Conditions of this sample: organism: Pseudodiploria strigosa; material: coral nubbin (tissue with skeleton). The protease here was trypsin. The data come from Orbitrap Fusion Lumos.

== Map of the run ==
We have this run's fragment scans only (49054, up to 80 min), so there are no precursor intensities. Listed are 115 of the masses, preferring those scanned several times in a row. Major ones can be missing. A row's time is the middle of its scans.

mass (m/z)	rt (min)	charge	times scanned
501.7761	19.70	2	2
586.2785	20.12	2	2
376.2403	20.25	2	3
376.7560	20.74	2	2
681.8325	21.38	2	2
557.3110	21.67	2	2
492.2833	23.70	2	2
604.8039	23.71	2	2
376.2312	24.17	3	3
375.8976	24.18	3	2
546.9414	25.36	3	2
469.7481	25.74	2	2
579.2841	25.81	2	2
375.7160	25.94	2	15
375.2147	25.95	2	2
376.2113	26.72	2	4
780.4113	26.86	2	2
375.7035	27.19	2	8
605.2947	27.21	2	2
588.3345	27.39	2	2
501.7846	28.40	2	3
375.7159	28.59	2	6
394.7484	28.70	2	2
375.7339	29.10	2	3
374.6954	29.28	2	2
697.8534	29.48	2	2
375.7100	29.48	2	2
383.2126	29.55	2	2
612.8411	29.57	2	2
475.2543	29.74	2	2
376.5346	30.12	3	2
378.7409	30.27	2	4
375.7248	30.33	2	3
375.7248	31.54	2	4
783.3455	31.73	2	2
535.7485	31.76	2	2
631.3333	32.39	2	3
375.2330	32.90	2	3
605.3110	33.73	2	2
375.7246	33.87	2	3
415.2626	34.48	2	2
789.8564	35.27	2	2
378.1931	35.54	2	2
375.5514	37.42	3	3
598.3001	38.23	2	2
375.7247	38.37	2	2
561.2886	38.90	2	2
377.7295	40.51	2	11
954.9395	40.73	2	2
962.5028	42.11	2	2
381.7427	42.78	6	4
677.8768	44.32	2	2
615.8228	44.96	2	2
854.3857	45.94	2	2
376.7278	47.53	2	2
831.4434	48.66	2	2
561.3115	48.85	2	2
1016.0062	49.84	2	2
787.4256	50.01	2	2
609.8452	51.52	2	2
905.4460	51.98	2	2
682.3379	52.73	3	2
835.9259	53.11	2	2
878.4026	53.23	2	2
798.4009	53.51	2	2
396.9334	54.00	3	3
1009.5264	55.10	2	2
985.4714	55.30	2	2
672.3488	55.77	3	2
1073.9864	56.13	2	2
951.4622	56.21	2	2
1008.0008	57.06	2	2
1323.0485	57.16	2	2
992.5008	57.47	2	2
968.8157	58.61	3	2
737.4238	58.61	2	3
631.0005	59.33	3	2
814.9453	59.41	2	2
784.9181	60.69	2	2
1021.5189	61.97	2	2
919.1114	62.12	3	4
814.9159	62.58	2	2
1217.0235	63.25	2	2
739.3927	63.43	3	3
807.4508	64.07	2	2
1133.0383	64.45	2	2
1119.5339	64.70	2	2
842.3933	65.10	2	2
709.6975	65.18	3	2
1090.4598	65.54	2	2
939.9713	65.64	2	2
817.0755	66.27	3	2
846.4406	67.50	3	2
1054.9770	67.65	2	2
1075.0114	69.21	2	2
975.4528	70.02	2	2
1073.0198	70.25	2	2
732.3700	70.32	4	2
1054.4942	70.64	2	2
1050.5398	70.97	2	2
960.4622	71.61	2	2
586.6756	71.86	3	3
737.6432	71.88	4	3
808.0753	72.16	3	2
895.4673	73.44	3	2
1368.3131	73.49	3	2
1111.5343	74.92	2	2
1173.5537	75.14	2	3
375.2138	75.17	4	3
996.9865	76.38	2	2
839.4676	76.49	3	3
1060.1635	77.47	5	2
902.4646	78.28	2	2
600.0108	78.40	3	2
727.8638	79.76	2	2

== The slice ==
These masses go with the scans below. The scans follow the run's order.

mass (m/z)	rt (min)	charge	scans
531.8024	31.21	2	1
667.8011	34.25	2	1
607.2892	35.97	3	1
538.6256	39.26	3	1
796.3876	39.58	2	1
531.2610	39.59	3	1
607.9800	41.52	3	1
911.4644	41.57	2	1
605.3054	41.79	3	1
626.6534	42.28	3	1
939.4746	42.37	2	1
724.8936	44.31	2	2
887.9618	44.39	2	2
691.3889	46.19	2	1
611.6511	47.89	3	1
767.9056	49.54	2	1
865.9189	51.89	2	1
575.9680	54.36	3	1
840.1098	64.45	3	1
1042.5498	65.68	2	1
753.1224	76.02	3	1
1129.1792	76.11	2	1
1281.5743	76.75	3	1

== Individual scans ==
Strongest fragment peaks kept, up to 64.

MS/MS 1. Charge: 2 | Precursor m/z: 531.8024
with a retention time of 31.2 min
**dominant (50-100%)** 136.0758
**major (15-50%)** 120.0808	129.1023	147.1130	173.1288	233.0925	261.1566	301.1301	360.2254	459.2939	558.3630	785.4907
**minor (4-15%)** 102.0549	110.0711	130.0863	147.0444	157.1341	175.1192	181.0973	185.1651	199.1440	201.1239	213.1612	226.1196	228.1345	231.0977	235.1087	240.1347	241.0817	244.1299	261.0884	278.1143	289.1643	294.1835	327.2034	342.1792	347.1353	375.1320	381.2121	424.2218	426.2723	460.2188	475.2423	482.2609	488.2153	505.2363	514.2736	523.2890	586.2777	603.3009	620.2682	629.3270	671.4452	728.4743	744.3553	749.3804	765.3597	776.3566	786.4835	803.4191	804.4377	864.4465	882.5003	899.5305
Best hit: YNGGLVVVNK
Certainty: 99%
Explained peaks: y1+ 147.11 | y2+ 261.16 | y3+ 360.23 | y4+ 459.29 | y5+ 558.36 | y6+ 671.45 | y7+ 728.47 | y8+ 785.49 | y9+ 899.53 | b2+ 278.11 | y1-H2O+ 129.10 | y1-NH3+ 130.09 | y2-NH3+ 244.13 | y9-NH3+ 882.50 | b2-NH3+ 261.09 | b4-NH3+ 375.13 | b5-NH3+ 488.22 | prec-NH3++ 523.29 | int(LV-CO) 185.17 | int(VV) 199.14 | int(LV) 213.16 | int(GGL) 228.13 | int(GGLV) 327.20 | int(NGGL) 342.18 | immonium Y 136.08

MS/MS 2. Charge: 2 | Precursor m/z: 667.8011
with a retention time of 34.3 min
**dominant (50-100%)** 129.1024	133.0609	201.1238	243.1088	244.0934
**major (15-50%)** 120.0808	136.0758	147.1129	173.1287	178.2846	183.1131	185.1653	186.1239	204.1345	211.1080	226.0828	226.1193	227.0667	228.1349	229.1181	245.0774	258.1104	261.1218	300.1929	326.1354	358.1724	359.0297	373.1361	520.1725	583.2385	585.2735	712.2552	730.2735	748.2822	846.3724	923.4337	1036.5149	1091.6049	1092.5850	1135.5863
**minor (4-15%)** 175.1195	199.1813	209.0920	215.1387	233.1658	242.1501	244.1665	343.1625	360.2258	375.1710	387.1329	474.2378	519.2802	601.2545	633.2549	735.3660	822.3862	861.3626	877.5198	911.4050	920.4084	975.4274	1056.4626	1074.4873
Best hit: EVDEQM(+15.99)LNVQN
Certainty: 75%
Close rivals: EVDEQM(+15.99)INVQN (20%)
The sequence fits with Ile and with Leu.
Explained peaks for the first candidate: y1+ 133.06 | y2+ 261.12 | y4+ 474.24 | b2+ 229.12 | b5+ 601.25 | b6+ 748.28 | b7+ 861.36 | b8+ 975.43 | b9+ 1074.49 | y2-H2O+ 243.11 | y2-NH3+ 244.09 | y3-NH3+ 343.16 | b2-H2O+ 211.11 | b3-H2O+ 326.14 | b5-H2O+ 583.24 | b6-H2O+ 730.27 | b9-H2O+ 1056.46 | a2+ 201.12 | int(DEQ) 373.14 | int(M(+15.99)LN) 375.17 | int(DEQM(+15.99)) 520.17

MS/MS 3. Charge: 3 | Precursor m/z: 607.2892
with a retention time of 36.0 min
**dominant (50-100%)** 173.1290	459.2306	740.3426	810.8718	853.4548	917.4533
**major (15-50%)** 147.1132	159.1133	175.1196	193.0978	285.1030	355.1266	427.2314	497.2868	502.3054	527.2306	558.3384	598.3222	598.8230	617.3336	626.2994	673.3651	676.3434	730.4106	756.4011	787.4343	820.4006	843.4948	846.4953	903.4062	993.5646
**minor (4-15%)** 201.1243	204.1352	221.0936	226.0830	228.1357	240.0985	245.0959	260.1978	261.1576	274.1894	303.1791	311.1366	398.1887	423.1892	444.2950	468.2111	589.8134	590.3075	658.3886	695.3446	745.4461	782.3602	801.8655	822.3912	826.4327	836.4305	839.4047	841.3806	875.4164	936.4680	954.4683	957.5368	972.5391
Best hit: HM(+15.99)LEVNYPM(+15.99)DNGIVR
Certainty: 98%
Explained peaks: y1+ 175.12 | y2+ 274.19 | y4+ 444.30 | y5+ 558.34 | y6+ 673.37 | y7+ 820.40 | y8+ 917.45 | y8++ 459.23 | b2+ 285.10 | b3+ 398.19 | b4+ 527.23 | b5+ 626.30 | b6+ 740.34 | b7+ 903.41 | y7-CH4SO+ 756.40 | y8-CH4SO+ 853.45 | y8-CH4SO++ 427.23 | b6-CH4SO+ 676.34 | b7-CH4SO+ 839.40 | a7+ 875.42

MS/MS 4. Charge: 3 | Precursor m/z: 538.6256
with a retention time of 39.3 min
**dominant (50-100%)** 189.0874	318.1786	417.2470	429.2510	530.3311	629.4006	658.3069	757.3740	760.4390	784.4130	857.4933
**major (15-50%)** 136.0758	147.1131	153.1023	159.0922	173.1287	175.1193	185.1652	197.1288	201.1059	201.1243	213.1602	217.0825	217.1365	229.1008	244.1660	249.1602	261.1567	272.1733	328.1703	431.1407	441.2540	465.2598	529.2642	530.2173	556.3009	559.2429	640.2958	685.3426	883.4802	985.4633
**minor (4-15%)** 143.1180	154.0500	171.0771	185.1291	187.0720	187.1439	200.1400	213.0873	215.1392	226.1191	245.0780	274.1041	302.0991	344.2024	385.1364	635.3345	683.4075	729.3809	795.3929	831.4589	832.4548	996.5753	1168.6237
Best hit: VKDADEVPMVLVGNK
Certainty: 99%
Explained peaks: y1+ 147.11 | y2+ 261.16 | y3+ 318.18 | y4+ 417.25 | y5+ 530.33 | y6+ 629.40 | y7+ 760.44 | y8+ 857.49 | y8++ 429.25 | b5+ 529.26 | b6+ 658.31 | b7+ 757.37 | b9+ 985.46 | y13-NH3++ 685.34 | b6-H2O+ 640.30 | a7+ 729.38 | int(VL-CO) 185.17 | int(DA) 187.07 | int(VP) 197.13 | int(PM-CO) 201.11 | int(VL) 213.16 | int(DE-CO) 217.08 | int(PM) 229.10 | int(DE) 245.08 | int(DAD) 302.10 | int(VPM) 328.17 | int(MVL) 344.20 | int(DADE) 431.14 | int(PMVL) 441.25

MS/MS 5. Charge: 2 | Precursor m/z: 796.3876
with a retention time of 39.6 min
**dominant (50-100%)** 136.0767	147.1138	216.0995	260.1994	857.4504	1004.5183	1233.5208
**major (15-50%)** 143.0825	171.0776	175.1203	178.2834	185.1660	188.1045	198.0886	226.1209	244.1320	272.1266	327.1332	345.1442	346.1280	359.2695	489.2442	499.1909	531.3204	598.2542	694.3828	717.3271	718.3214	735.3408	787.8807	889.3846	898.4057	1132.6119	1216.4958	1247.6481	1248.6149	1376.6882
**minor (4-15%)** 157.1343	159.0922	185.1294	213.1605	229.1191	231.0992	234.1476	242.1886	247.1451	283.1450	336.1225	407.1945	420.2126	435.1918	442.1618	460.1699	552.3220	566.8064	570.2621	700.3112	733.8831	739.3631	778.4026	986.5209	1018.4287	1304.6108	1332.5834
Best hit: DTENKFYYGDVLK
Certainty: 99%
Explained peaks: y1+ 147.11 | y2+ 260.20 | y3+ 359.27 | y5+ 531.32 | y6+ 694.38 | y7+ 857.45 | y8+ 1004.52 | y9+ 1132.61 | y9++ 566.81 | b3+ 346.13 | b4+ 460.17 | b6+ 735.34 | b7+ 898.41 | b10+ 1233.52 | b11+ 1332.58 | y2-H2O+ 242.19 | y8-H2O+ 986.52 | b4-H2O+ 442.16 | b5-H2O+ 570.26 | b6-H2O+ 717.33 | b6-NH3+ 718.32 | b10-NH3+ 1216.50 | prec-NH3++ 787.88 | int(VL-CO) 185.17 | int(VL) 213.16 | int(TE) 231.10 | int(GDV) 272.13 | int(TEN-H2O) 327.13 | int(YGD) 336.12 | int(TEN) 345.14 | int(YGDV) 435.19 | int(YYGD) 499.19 | immonium Y 136.08

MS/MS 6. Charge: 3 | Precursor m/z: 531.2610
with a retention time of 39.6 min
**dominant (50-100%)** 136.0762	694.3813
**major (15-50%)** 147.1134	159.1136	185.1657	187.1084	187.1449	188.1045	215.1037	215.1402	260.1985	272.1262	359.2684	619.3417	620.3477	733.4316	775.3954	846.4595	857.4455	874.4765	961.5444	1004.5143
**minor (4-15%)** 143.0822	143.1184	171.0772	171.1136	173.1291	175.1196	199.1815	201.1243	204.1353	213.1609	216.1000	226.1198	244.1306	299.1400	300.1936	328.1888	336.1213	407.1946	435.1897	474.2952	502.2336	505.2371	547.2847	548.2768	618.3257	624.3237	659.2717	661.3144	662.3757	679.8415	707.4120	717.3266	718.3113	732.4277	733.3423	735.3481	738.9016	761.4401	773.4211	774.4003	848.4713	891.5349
Same neutral mass as scan 5, in a different charge state and at about the same time. The peaks in common include that scan's y1+, y2+, y3+, y6+, y7+ and y8+.
Best hit: DTENKFYYGDVLK
Certainty: 99%
Explained peaks: y1+ 147.11 | y2+ 260.20 | y3+ 359.27 | y4+ 474.30 | y6+ 694.38 | y7+ 857.45 | y8+ 1004.51 | y11-NH3++ 679.84 | b6-H2O+ 717.33 | b6-NH3+ 718.31 | int(GDV) 272.13 | int(DVL) 328.19 | int(YGD) 336.12 | int(YGDV) 435.19 | immonium Y 136.08

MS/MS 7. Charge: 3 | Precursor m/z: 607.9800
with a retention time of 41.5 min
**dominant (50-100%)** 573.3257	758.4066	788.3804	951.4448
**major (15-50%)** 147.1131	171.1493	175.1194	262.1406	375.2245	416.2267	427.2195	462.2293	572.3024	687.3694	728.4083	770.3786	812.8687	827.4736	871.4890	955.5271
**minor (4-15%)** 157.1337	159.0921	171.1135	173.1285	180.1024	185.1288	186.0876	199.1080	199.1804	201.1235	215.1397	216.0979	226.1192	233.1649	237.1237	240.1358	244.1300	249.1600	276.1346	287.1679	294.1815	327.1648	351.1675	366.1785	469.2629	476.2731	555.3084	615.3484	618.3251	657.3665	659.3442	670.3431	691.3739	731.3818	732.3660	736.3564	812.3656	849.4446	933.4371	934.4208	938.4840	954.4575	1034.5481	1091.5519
Best hit: SNEKLSEYLANPTLDK
Certainty: 99%
Explained peaks: y1+ 147.11 | y2+ 262.14 | y3+ 375.22 | y4+ 476.27 | y5+ 573.33 | y5++ 287.17 | y6+ 687.37 | y7+ 758.41 | y8+ 871.49 | y9+ 1034.55 | b5+ 572.30 | b6+ 659.34 | b7+ 788.38 | b8+ 951.44 | y2-H2O+ 244.13 | y6-NH3+ 670.34 | b8-H2O+ 933.44 | b8-NH3+ 934.42 | int(LA-CO) 157.13 | int(PT-CO) 171.11 | int(LS-CO) 173.13 | int(LA) 185.13 | int(AN) 186.09 | int(PT) 199.11 | int(LS) 201.12 | int(TL) 215.14 | int(PTLD) 427.22

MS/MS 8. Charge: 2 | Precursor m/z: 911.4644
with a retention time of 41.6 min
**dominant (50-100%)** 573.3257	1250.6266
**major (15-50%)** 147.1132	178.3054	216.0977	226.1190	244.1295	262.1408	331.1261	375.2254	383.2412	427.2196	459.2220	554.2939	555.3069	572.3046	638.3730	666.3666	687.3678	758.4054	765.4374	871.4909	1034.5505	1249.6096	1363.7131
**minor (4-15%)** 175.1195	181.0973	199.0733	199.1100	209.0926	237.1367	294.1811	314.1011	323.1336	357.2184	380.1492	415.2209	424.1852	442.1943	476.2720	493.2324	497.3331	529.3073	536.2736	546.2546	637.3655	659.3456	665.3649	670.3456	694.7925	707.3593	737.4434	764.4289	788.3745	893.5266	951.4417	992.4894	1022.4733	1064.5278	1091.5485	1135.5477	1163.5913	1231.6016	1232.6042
Same neutral mass as scan 7, at another charge and at about the same time. Shared peaks include that scan's y2+, y3+, y4+, y5+, y6+, y7+, y8+ and y9+.
Best hit: SNEKLSEYLANPTLDK
Certainty: 99%
Explained peaks: y1+ 147.11 | y2+ 262.14 | y3+ 375.23 | y4+ 476.27 | y5+ 573.33 | y6+ 687.37 | y7+ 758.41 | y8+ 871.49 | y9+ 1034.55 | y10+ 1163.59 | y11+ 1250.63 | y12+ 1363.71 | b3+ 331.13 | b4+ 459.22 | b5+ 572.30 | b7+ 788.37 | b8+ 951.44 | b9+ 1064.53 | b11+ 1249.61 | y2-H2O+ 244.13 | y3-H2O+ 357.22 | y6-NH3+ 670.35 | b3-NH3+ 314.10 | b4-NH3+ 442.19 | b5-H2O+ 554.29 | b11-H2O+ 1231.60 | int(PT-H2O) 181.10 | int(PT) 199.11 | int(SEY) 380.15 | int(PTLD) 427.22 | int(LSEY) 493.23 | b11-H2O+ iso1 1232.60

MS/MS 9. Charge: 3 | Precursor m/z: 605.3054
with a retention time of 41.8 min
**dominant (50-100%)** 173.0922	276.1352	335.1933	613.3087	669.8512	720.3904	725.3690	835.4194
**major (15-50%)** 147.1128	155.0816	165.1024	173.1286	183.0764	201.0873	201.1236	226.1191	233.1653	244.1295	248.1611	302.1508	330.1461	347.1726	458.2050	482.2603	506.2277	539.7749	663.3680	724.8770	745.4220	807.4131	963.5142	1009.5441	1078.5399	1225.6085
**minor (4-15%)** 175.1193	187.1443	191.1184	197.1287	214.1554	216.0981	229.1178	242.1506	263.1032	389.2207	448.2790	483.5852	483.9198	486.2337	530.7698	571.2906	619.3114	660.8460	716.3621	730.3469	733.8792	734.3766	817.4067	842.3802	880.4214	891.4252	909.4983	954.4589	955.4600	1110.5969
Best hit: no reliable match

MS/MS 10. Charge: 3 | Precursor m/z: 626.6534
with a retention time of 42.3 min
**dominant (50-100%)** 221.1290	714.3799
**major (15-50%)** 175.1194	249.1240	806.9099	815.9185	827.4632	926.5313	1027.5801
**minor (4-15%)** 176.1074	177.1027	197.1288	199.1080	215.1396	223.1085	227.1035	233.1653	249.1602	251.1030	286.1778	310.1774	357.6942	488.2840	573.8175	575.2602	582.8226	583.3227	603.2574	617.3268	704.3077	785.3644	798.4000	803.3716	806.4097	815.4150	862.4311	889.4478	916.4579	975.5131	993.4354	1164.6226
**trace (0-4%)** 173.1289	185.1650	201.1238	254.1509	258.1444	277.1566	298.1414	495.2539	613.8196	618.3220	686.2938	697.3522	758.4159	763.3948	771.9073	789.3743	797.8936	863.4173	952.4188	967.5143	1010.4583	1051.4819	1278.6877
Best hit: TFSYTNHTVLPEALER
Certainty: 99%
Explained peaks: y1+ 175.12 | y4+ 488.28 | y5+ 617.33 | y6+ 714.38 | y6++ 357.69 | y7+ 827.46 | y8+ 926.53 | y9+ 1027.58 | y10++ 582.82 | y11+ 1278.69 | y13++ 771.91 | y14++ 815.42 | b2+ 249.12 | b8+ 952.42 | b9+ 1051.48 | y6-NH3+ 697.35 | y10-H2O++ 573.82 | y13-NH3++ 763.39 | y14-H2O++ 806.41 | y14-NH3++ 806.91 | a2+ 221.13 | int(TV-CO) 173.13 | int(PE-CO) 199.11 | int(TV) 201.12 | int(SY-CO) 223.11 | int(PE) 227.10 | int(SY) 251.10 | int(PEA) 298.14 | y10++ iso1 583.32 | y14++ iso1 815.92

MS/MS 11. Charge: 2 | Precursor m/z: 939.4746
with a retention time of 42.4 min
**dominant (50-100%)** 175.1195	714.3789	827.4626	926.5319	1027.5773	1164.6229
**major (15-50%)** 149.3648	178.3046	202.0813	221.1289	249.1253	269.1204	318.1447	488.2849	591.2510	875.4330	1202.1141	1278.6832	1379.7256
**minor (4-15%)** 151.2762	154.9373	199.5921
The same neutral mass as scan 10, at another charge and at about the same time. The peaks in common include scan 10's b2+, y1+, y4+, y6+, y7+, y8+, y9+ and y11+.
Best hit: TFSYTNHTVLPEALER
Certainty: 99%
Explained peaks: y1+ 175.12 | y4+ 488.28 | y6+ 714.38 | y7+ 827.46 | y8+ 926.53 | y9+ 1027.58 | y10+ 1164.62 | y11+ 1278.68 | y12+ 1379.73 | b2+ 249.13 | b3-H2O+ 318.14 | a2+ 221.13

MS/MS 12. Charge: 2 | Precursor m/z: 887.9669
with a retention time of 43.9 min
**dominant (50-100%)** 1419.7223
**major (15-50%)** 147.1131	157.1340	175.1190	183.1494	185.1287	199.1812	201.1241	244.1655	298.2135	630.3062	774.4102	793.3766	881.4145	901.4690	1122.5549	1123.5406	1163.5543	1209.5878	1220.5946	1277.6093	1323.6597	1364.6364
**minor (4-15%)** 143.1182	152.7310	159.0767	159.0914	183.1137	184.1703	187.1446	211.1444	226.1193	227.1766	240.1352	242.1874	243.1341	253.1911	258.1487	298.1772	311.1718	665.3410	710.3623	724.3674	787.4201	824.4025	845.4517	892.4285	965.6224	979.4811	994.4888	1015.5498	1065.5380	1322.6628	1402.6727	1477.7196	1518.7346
Best hit: AIIISGGPSSVYAEDAPK
Certainty: 99%
Explained peaks: y1+ 147.11 | y2+ 244.17 | y6+ 630.31 | y7+ 793.38 | y8+ 892.43 | y9+ 979.48 | y11+ 1163.55 | y12+ 1220.59 | y13+ 1277.61 | y14+ 1364.64 | y15+ 1477.72 | b2+ 185.13 | b3+ 298.21 | y3-NH3+ 298.18 | a2+ 157.13

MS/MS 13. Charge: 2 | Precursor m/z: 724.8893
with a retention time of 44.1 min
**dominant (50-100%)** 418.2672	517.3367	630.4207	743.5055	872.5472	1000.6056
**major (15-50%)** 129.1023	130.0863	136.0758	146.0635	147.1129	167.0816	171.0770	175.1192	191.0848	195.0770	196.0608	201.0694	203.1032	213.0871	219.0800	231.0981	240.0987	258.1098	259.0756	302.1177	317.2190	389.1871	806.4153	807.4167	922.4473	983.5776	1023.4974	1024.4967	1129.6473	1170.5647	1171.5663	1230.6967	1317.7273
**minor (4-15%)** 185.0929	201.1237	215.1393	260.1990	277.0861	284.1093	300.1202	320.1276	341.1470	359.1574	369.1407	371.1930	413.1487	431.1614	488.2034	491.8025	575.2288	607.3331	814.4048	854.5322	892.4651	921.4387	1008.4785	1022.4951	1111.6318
Best hit: MSTEQEILVTGIK
Certainty: 99%
Explained peaks: y1+ 147.11 | y2+ 260.20 | y3+ 317.22 | y4+ 418.27 | y5+ 517.34 | y6+ 630.42 | y7+ 743.51 | y8+ 872.55 | y9+ 1000.61 | y10+ 1129.65 | y11+ 1230.70 | y12+ 1317.73 | b2+ 219.08 | b3+ 320.13 | y1-H2O+ 129.10 | y1-NH3+ 130.09 | y8-H2O+ 854.53 | y9-NH3+ 983.58 | y9-H2O++ 491.80 | y10-H2O+ 1111.63 | y11-NH3++ 607.33 | b2-H2O+ 201.07 | b3-H2O+ 302.12 | b4-H2O+ 431.16 | b11-H2O+ 1171.57 | a2+ 191.08 | int(VT) 201.12 | int(TE-CO) 203.10 | int(TE-H2O) 213.09 | int(TE) 231.10 | int(EQ-H2O) 240.10 | int(EQ) 258.11 | int(TEQ-H2O) 341.15 | int(TEQ) 359.16 | int(QEI) 371.19 | int(TEQE) 488.20

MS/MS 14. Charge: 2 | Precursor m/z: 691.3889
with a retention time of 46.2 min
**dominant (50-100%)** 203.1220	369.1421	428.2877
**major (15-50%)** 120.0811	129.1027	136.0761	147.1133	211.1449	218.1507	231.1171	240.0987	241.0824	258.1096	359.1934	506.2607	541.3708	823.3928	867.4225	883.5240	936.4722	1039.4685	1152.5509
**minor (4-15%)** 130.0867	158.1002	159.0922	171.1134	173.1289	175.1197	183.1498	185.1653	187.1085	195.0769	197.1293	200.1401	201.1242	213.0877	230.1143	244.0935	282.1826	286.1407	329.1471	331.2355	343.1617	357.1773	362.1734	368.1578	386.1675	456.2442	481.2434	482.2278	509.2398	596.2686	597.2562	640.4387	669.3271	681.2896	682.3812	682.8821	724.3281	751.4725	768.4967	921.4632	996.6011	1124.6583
Best hit: QEQINEVLPLAK
Certainty: 99%
Explained peaks: y1+ 147.11 | y2+ 218.15 | y3+ 331.24 | y4+ 428.29 | y5+ 541.37 | y6+ 640.44 | y8+ 883.52 | y9+ 996.60 | y10+ 1124.66 | b2+ 258.11 | b3+ 386.17 | y1-H2O+ 129.10 | y1-NH3+ 130.09 | y2-H2O+ 200.14 | y2-NH3+ 201.12 | y7-H2O+ 751.47 | b2-H2O+ 240.10 | b2-NH3+ 241.08 | b3-H2O+ 368.16 | b3-NH3+ 369.14 | b4-H2O+ 481.24 | b4-NH3+ 482.23 | b5-NH3+ 596.27 | b6-H2O+ 724.33 | b7-H2O+ 823.39 | b8-H2O+ 936.47 | a2+ 230.11 | prec-H2O++ 682.38 | prec-NH3++ 682.88 | int(LP-CO) 183.15 | int(LP) 211.14 | int(NE) 244.09 | int(PLA) 282.18 | int(NEV) 343.16 | int(INE) 357.18 | int(INEV) 456.24

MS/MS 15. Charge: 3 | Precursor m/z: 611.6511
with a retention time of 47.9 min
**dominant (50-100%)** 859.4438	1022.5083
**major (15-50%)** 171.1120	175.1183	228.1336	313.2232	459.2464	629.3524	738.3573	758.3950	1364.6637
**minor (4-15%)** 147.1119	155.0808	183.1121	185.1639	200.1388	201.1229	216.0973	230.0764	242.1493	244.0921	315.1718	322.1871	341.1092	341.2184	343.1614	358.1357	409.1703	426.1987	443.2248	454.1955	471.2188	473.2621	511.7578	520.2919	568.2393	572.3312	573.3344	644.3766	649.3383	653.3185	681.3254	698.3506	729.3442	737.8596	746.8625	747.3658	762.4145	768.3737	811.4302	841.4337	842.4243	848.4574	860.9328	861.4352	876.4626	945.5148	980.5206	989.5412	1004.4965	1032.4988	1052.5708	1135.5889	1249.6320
Best hit: IGGIQN(+0.98)NIYTEGLHFR
Certainty: 80%
Close rivals: IGGIQNN(+0.98)IYTEGLHFR (10%); IGGIQ(+0.98)NNIYTEGLHFR (5%)
The doubt is over which residue is modified.
Explained peaks for the first candidate: y1+ 175.12 | y2+ 322.19 | y3+ 459.25 | y4+ 572.33 | y5+ 629.35 | y6+ 758.40 | y7+ 859.44 | y8+ 1022.51 | y8++ 511.76 | y9+ 1135.59 | y10+ 1249.63 | y11+ 1364.66 | y12++ 746.86 | b2+ 171.11 | b3+ 228.13 | b4+ 341.22 | b7+ 698.35 | b8+ 811.43 | y7-H2O+ 841.43 | y8-H2O+ 1004.50 | y12-H2O++ 737.86 | b7-NH3+ 681.33 | b14-H2O++ 747.37 | a3+ 200.14 | a4+ 313.22 | int(QN(+0.98)-CO) 216.10 | int(N(+0.98)N) 230.08 | int(IQ) 242.15 | int(QN(+0.98)) 244.09 | int(N(+0.98)NI) 343.16 | int(QN(+0.98)N) 358.14 | int(IQN(+0.98)N) 471.22 | y12-H2O++ iso1 738.36

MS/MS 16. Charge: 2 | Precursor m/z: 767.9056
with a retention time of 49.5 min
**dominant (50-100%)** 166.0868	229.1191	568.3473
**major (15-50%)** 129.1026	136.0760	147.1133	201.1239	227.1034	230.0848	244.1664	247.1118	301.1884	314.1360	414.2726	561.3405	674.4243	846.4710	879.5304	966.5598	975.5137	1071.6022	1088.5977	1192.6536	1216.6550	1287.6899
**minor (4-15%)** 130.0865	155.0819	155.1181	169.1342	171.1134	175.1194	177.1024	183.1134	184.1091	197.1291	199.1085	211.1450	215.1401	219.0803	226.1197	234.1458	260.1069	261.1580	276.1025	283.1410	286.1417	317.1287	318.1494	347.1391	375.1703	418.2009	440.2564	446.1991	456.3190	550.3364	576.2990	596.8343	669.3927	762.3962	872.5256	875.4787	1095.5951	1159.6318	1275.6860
Best hit: VM(+15.99)AGALEGDIFIGPK as its M+1 isotope
Certainty: 90%
Explained peaks: y1+ 147.11 | y2+ 244.17 | y3+ 301.19 | y4+ 414.27 | y5+ 561.34 | y6+ 674.42 | y8+ 846.47 | y9+ 975.51 | y10+ 1088.60 | y11+ 1159.63 | y12+ 1216.66 | y13+ 1287.69 | b2+ 247.11 | b3+ 318.15 | b4+ 375.17 | y1-H2O+ 129.10 | y1-NH3+ 130.09 | b2-CH4SO+ 183.11 | int(M(+15.99)AG) 276.10 | int(GDI) 286.14 | int(M(+15.99)AGA) 347.14

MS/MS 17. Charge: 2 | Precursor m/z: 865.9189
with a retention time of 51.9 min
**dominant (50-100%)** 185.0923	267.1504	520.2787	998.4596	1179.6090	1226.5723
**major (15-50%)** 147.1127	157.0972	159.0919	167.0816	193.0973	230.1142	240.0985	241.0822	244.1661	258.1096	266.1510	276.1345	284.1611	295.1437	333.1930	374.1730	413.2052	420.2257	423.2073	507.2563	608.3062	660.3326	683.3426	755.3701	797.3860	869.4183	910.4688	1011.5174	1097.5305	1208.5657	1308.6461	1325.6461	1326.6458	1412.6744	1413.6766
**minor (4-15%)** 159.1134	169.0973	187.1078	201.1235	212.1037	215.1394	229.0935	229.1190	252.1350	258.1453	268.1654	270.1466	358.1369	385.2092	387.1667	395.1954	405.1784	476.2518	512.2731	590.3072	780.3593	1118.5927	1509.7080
Best hit: GYPSVDVTNFTESWK as its M+1 isotope
Certainty: 90%
Explained peaks: y1+ 147.11 | y2+ 333.19 | y3+ 420.23 | y6+ 797.39 | y10+ 1226.57 | y11+ 1325.65 | y12+ 1412.67 | y13++ 755.37 | b4+ 405.18 | y6-NH3+ 780.36 | y10-H2O+ 1208.57 | b4-H2O+ 387.17 | a2+ 193.10 | int(PSV-H2O) 266.15 | int(PSV) 284.16 | immonium W 159.09 | y11+ iso1 1326.65 | y12+ iso1 1413.68
Likely co-fragmented peptide: FFQEPATINYPFEK/2 at m/z 865.92, with b2+ 295.14 | b3+ 423.21 | y4+ 520.28 | y5+ 683.34 | y7+ 910.47 | y8+ 1011.52 | y10+ 1179.61 | y11+ 1308.65

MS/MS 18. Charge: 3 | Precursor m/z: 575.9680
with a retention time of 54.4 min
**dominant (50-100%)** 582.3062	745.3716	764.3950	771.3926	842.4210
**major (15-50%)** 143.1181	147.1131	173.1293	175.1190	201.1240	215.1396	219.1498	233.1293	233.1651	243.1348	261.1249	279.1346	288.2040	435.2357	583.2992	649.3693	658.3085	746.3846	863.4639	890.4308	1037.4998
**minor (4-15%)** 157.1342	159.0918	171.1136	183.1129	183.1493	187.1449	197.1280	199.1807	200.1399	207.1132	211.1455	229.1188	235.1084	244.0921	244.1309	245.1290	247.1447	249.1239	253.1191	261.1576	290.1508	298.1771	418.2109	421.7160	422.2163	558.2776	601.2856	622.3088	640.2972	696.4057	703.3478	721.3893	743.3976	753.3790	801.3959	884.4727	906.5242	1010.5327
Best hit: GLDDKELLPYFPYR
Certainty: 99%
Explained peaks: y1+ 175.12 | y3+ 435.24 | y4+ 582.31 | y5+ 745.37 | y6+ 842.42 | y6++ 421.72 | b2+ 171.11 | b6+ 658.31 | b7+ 771.39 | b8+ 884.47 | y3-NH3+ 418.21 | b6-H2O+ 640.30 | b7-H2O+ 753.38 | a2+ 143.12 | a7+ 743.40

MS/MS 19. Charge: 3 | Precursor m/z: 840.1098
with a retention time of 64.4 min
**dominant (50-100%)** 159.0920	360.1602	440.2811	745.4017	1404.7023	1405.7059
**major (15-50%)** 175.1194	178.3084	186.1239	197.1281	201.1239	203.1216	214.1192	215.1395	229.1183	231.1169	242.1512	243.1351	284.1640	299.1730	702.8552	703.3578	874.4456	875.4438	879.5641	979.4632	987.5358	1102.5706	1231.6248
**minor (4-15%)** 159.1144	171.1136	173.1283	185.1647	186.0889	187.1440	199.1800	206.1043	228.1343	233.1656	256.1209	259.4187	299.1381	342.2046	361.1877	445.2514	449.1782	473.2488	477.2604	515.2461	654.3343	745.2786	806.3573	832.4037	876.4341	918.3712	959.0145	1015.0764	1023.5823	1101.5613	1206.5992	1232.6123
Best hit: unknown

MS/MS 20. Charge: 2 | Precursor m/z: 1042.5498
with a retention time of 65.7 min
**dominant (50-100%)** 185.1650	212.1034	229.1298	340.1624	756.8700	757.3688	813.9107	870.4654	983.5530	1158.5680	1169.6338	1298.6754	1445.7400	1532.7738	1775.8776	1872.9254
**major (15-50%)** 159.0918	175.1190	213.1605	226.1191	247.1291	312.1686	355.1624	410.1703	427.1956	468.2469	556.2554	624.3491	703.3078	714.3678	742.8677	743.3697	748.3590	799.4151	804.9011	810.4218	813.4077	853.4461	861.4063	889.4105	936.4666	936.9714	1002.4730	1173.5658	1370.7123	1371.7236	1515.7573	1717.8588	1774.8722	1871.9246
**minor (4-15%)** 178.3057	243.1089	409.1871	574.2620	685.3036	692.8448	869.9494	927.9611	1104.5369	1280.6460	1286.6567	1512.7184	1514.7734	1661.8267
Best hit: VLPGGQSFEWLRPQELLD
Certainty: 99%
Explained peaks: y2+ 247.13 | y6+ 714.37 | y7+ 870.47 | y8+ 983.55 | y9+ 1169.63 | y10+ 1298.68 | y11+ 1445.74 | y12+ 1532.77 | y14+ 1717.86 | y15+ 1774.87 | y16+ 1871.92 | y16++ 936.47 | b2+ 213.16 | b12+ 1370.71 | y7-NH3+ 853.45 | y12-H2O+ 1514.77 | y12-NH3+ 1515.76 | y16-NH3++ 927.96 | a2+ 185.17 | int(PGG) 212.10 | int(PQ) 226.12 | int(GGQ) 243.11 | int(PGGQ) 340.16 | int(PQE) 355.16 | int(PGGQS) 427.20 | int(PQEL) 468.25 | int(PGGQSF) 574.26 | immonium W 159.09 | y16++ iso1 936.97 | b12+ iso1 1371.72 | y15+ iso1 1775.88 | y16+ iso1 1872.93

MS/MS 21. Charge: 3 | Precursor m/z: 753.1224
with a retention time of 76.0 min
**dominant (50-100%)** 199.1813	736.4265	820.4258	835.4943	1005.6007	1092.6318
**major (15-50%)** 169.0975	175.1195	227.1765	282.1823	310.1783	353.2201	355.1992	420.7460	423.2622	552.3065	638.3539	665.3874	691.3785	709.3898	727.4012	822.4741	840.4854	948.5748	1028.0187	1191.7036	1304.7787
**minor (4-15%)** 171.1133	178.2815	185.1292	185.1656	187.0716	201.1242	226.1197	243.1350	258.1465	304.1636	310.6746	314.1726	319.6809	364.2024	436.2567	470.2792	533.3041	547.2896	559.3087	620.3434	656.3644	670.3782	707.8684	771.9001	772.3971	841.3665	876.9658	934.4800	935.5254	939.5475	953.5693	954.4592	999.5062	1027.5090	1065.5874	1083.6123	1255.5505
Best hit: IIPAIATTTALVSGLVALELYK
Certainty: 99%
Explained peaks: y2+ 310.18 | y3+ 423.26 | y4+ 552.31 | y5+ 665.39 | y6+ 736.43 | y7+ 835.49 | y8+ 948.57 | y9+ 1005.60 | y10+ 1092.63 | y11+ 1191.70 | y12+ 1304.78 | b2+ 227.18 | b10+ 953.57 | a2+ 199.18 | int(PA) 169.10 | int(GL) 171.11 | int(AI) 185.13 | int(LE) 243.14 | int(SGL) 258.15 | int(IPA) 282.18 | int(ALE) 314.17 | int(PAIA) 353.22

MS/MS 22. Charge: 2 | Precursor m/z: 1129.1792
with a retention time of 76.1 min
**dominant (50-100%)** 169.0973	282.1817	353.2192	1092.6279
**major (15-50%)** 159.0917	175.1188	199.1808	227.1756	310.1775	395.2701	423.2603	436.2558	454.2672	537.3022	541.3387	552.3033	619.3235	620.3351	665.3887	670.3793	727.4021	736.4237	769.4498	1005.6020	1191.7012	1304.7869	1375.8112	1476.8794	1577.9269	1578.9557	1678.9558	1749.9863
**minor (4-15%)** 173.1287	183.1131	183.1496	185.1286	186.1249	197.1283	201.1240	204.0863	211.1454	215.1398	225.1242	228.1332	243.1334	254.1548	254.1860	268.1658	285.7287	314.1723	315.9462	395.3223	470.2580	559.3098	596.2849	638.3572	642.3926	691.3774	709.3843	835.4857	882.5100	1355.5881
The same neutral mass as scan 21, at another charge and at about the same time. Recurring here: that scan's y4+, y5+, y6+, y7+, y9+, y10+, y11+ and y12+.
Best hit: IIPAIATTTALVSGLVALELYK
Certainty: 99%
Explained peaks: y2+ 310.18 | y3+ 423.26 | y4+ 552.30 | y5+ 665.39 | y6+ 736.42 | y7+ 835.49 | y9+ 1005.60 | y10+ 1092.63 | y11+ 1191.70 | y12+ 1304.79 | y13+ 1375.81 | y14+ 1476.88 | y15+ 1577.93 | y16+ 1678.96 | y17+ 1749.99 | b2+ 227.18 | b4+ 395.27 | a2+ 199.18 | int(PA) 169.10 | int(IP-CO) 183.15 | int(AI) 185.13 | int(IP) 211.15 | int(LE-CO) 215.14 | int(LE-H2O) 225.12 | int(LE) 243.13 | int(IPA) 282.18 | int(ALE) 314.17 | int(PAIA) 353.22 | int(PAIAT) 454.27

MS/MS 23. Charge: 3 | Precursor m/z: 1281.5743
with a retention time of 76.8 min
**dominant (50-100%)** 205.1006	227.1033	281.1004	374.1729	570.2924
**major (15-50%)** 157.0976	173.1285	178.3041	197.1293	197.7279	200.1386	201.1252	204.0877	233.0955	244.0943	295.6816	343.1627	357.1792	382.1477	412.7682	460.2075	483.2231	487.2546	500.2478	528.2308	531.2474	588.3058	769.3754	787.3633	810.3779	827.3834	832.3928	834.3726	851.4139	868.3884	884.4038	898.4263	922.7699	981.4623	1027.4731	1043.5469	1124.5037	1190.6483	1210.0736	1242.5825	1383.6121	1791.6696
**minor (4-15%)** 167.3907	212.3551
Best hit: SLGQNPTEAELQDMINEVDADGNGTIDFPEFLTMM
Certainty: 90%
Explained peaks: y2+ 281.10 | y3+ 382.15 | y7+ 868.39 | b2+ 201.13 | b5+ 500.25 | b8+ 827.38 | b9+ 898.43 | b10+ 1027.47 | b5-NH3+ 483.22 | b8-NH3+ 810.38 | a2+ 173.13 | int(ADG) 244.09 | int(NEV) 343.16 | int(LQD) 357.18 | int(FPE) 374.17 | int(PEFL) 487.25 | int(PTEAE) 528.23 | int(PEFLT) 588.31

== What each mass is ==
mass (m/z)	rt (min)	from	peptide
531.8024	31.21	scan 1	YNGGLVVVNK
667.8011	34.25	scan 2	EVDEQM(+15.99)LNVQN (I or L uncertain)
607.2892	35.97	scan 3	HM(+15.99)LEVNYPM(+15.99)DNGIVR
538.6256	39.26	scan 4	VKDADEVPMVLVGNK
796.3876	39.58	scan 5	DTENKFYYGDVLK
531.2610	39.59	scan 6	DTENKFYYGDVLK
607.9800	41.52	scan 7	SNEKLSEYLANPTLDK
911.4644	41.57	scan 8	SNEKLSEYLANPTLDK
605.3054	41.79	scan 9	unassigned
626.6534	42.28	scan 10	TFSYTNHTVLPEALER
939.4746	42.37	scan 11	TFSYTNHTVLPEALER
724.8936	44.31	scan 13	MSTEQEILVTGIK
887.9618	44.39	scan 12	AIIISGGPSSVYAEDAPK
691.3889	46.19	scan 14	QEQINEVLPLAK
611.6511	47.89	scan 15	IGGIQN(+0.98)NIYTEGLHFR (site uncertain)
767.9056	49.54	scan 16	VM(+15.99)AGALEGDIFIGPK as its M+1 isotope
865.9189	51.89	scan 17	GYPSVDVTNFTESWK as its M+1 isotope
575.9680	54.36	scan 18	GLDDKELLPYFPYR
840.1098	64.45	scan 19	unassigned
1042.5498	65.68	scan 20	VLPGGQSFEWLRPQELLD
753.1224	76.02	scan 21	IIPAIATTTALVSGLVALELYK
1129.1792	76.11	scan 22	IIPAIATTTALVSGLVALELYK
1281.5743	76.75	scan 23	SLGQNPTEAELQDMINEVDADGNGTIDFPEFLTMM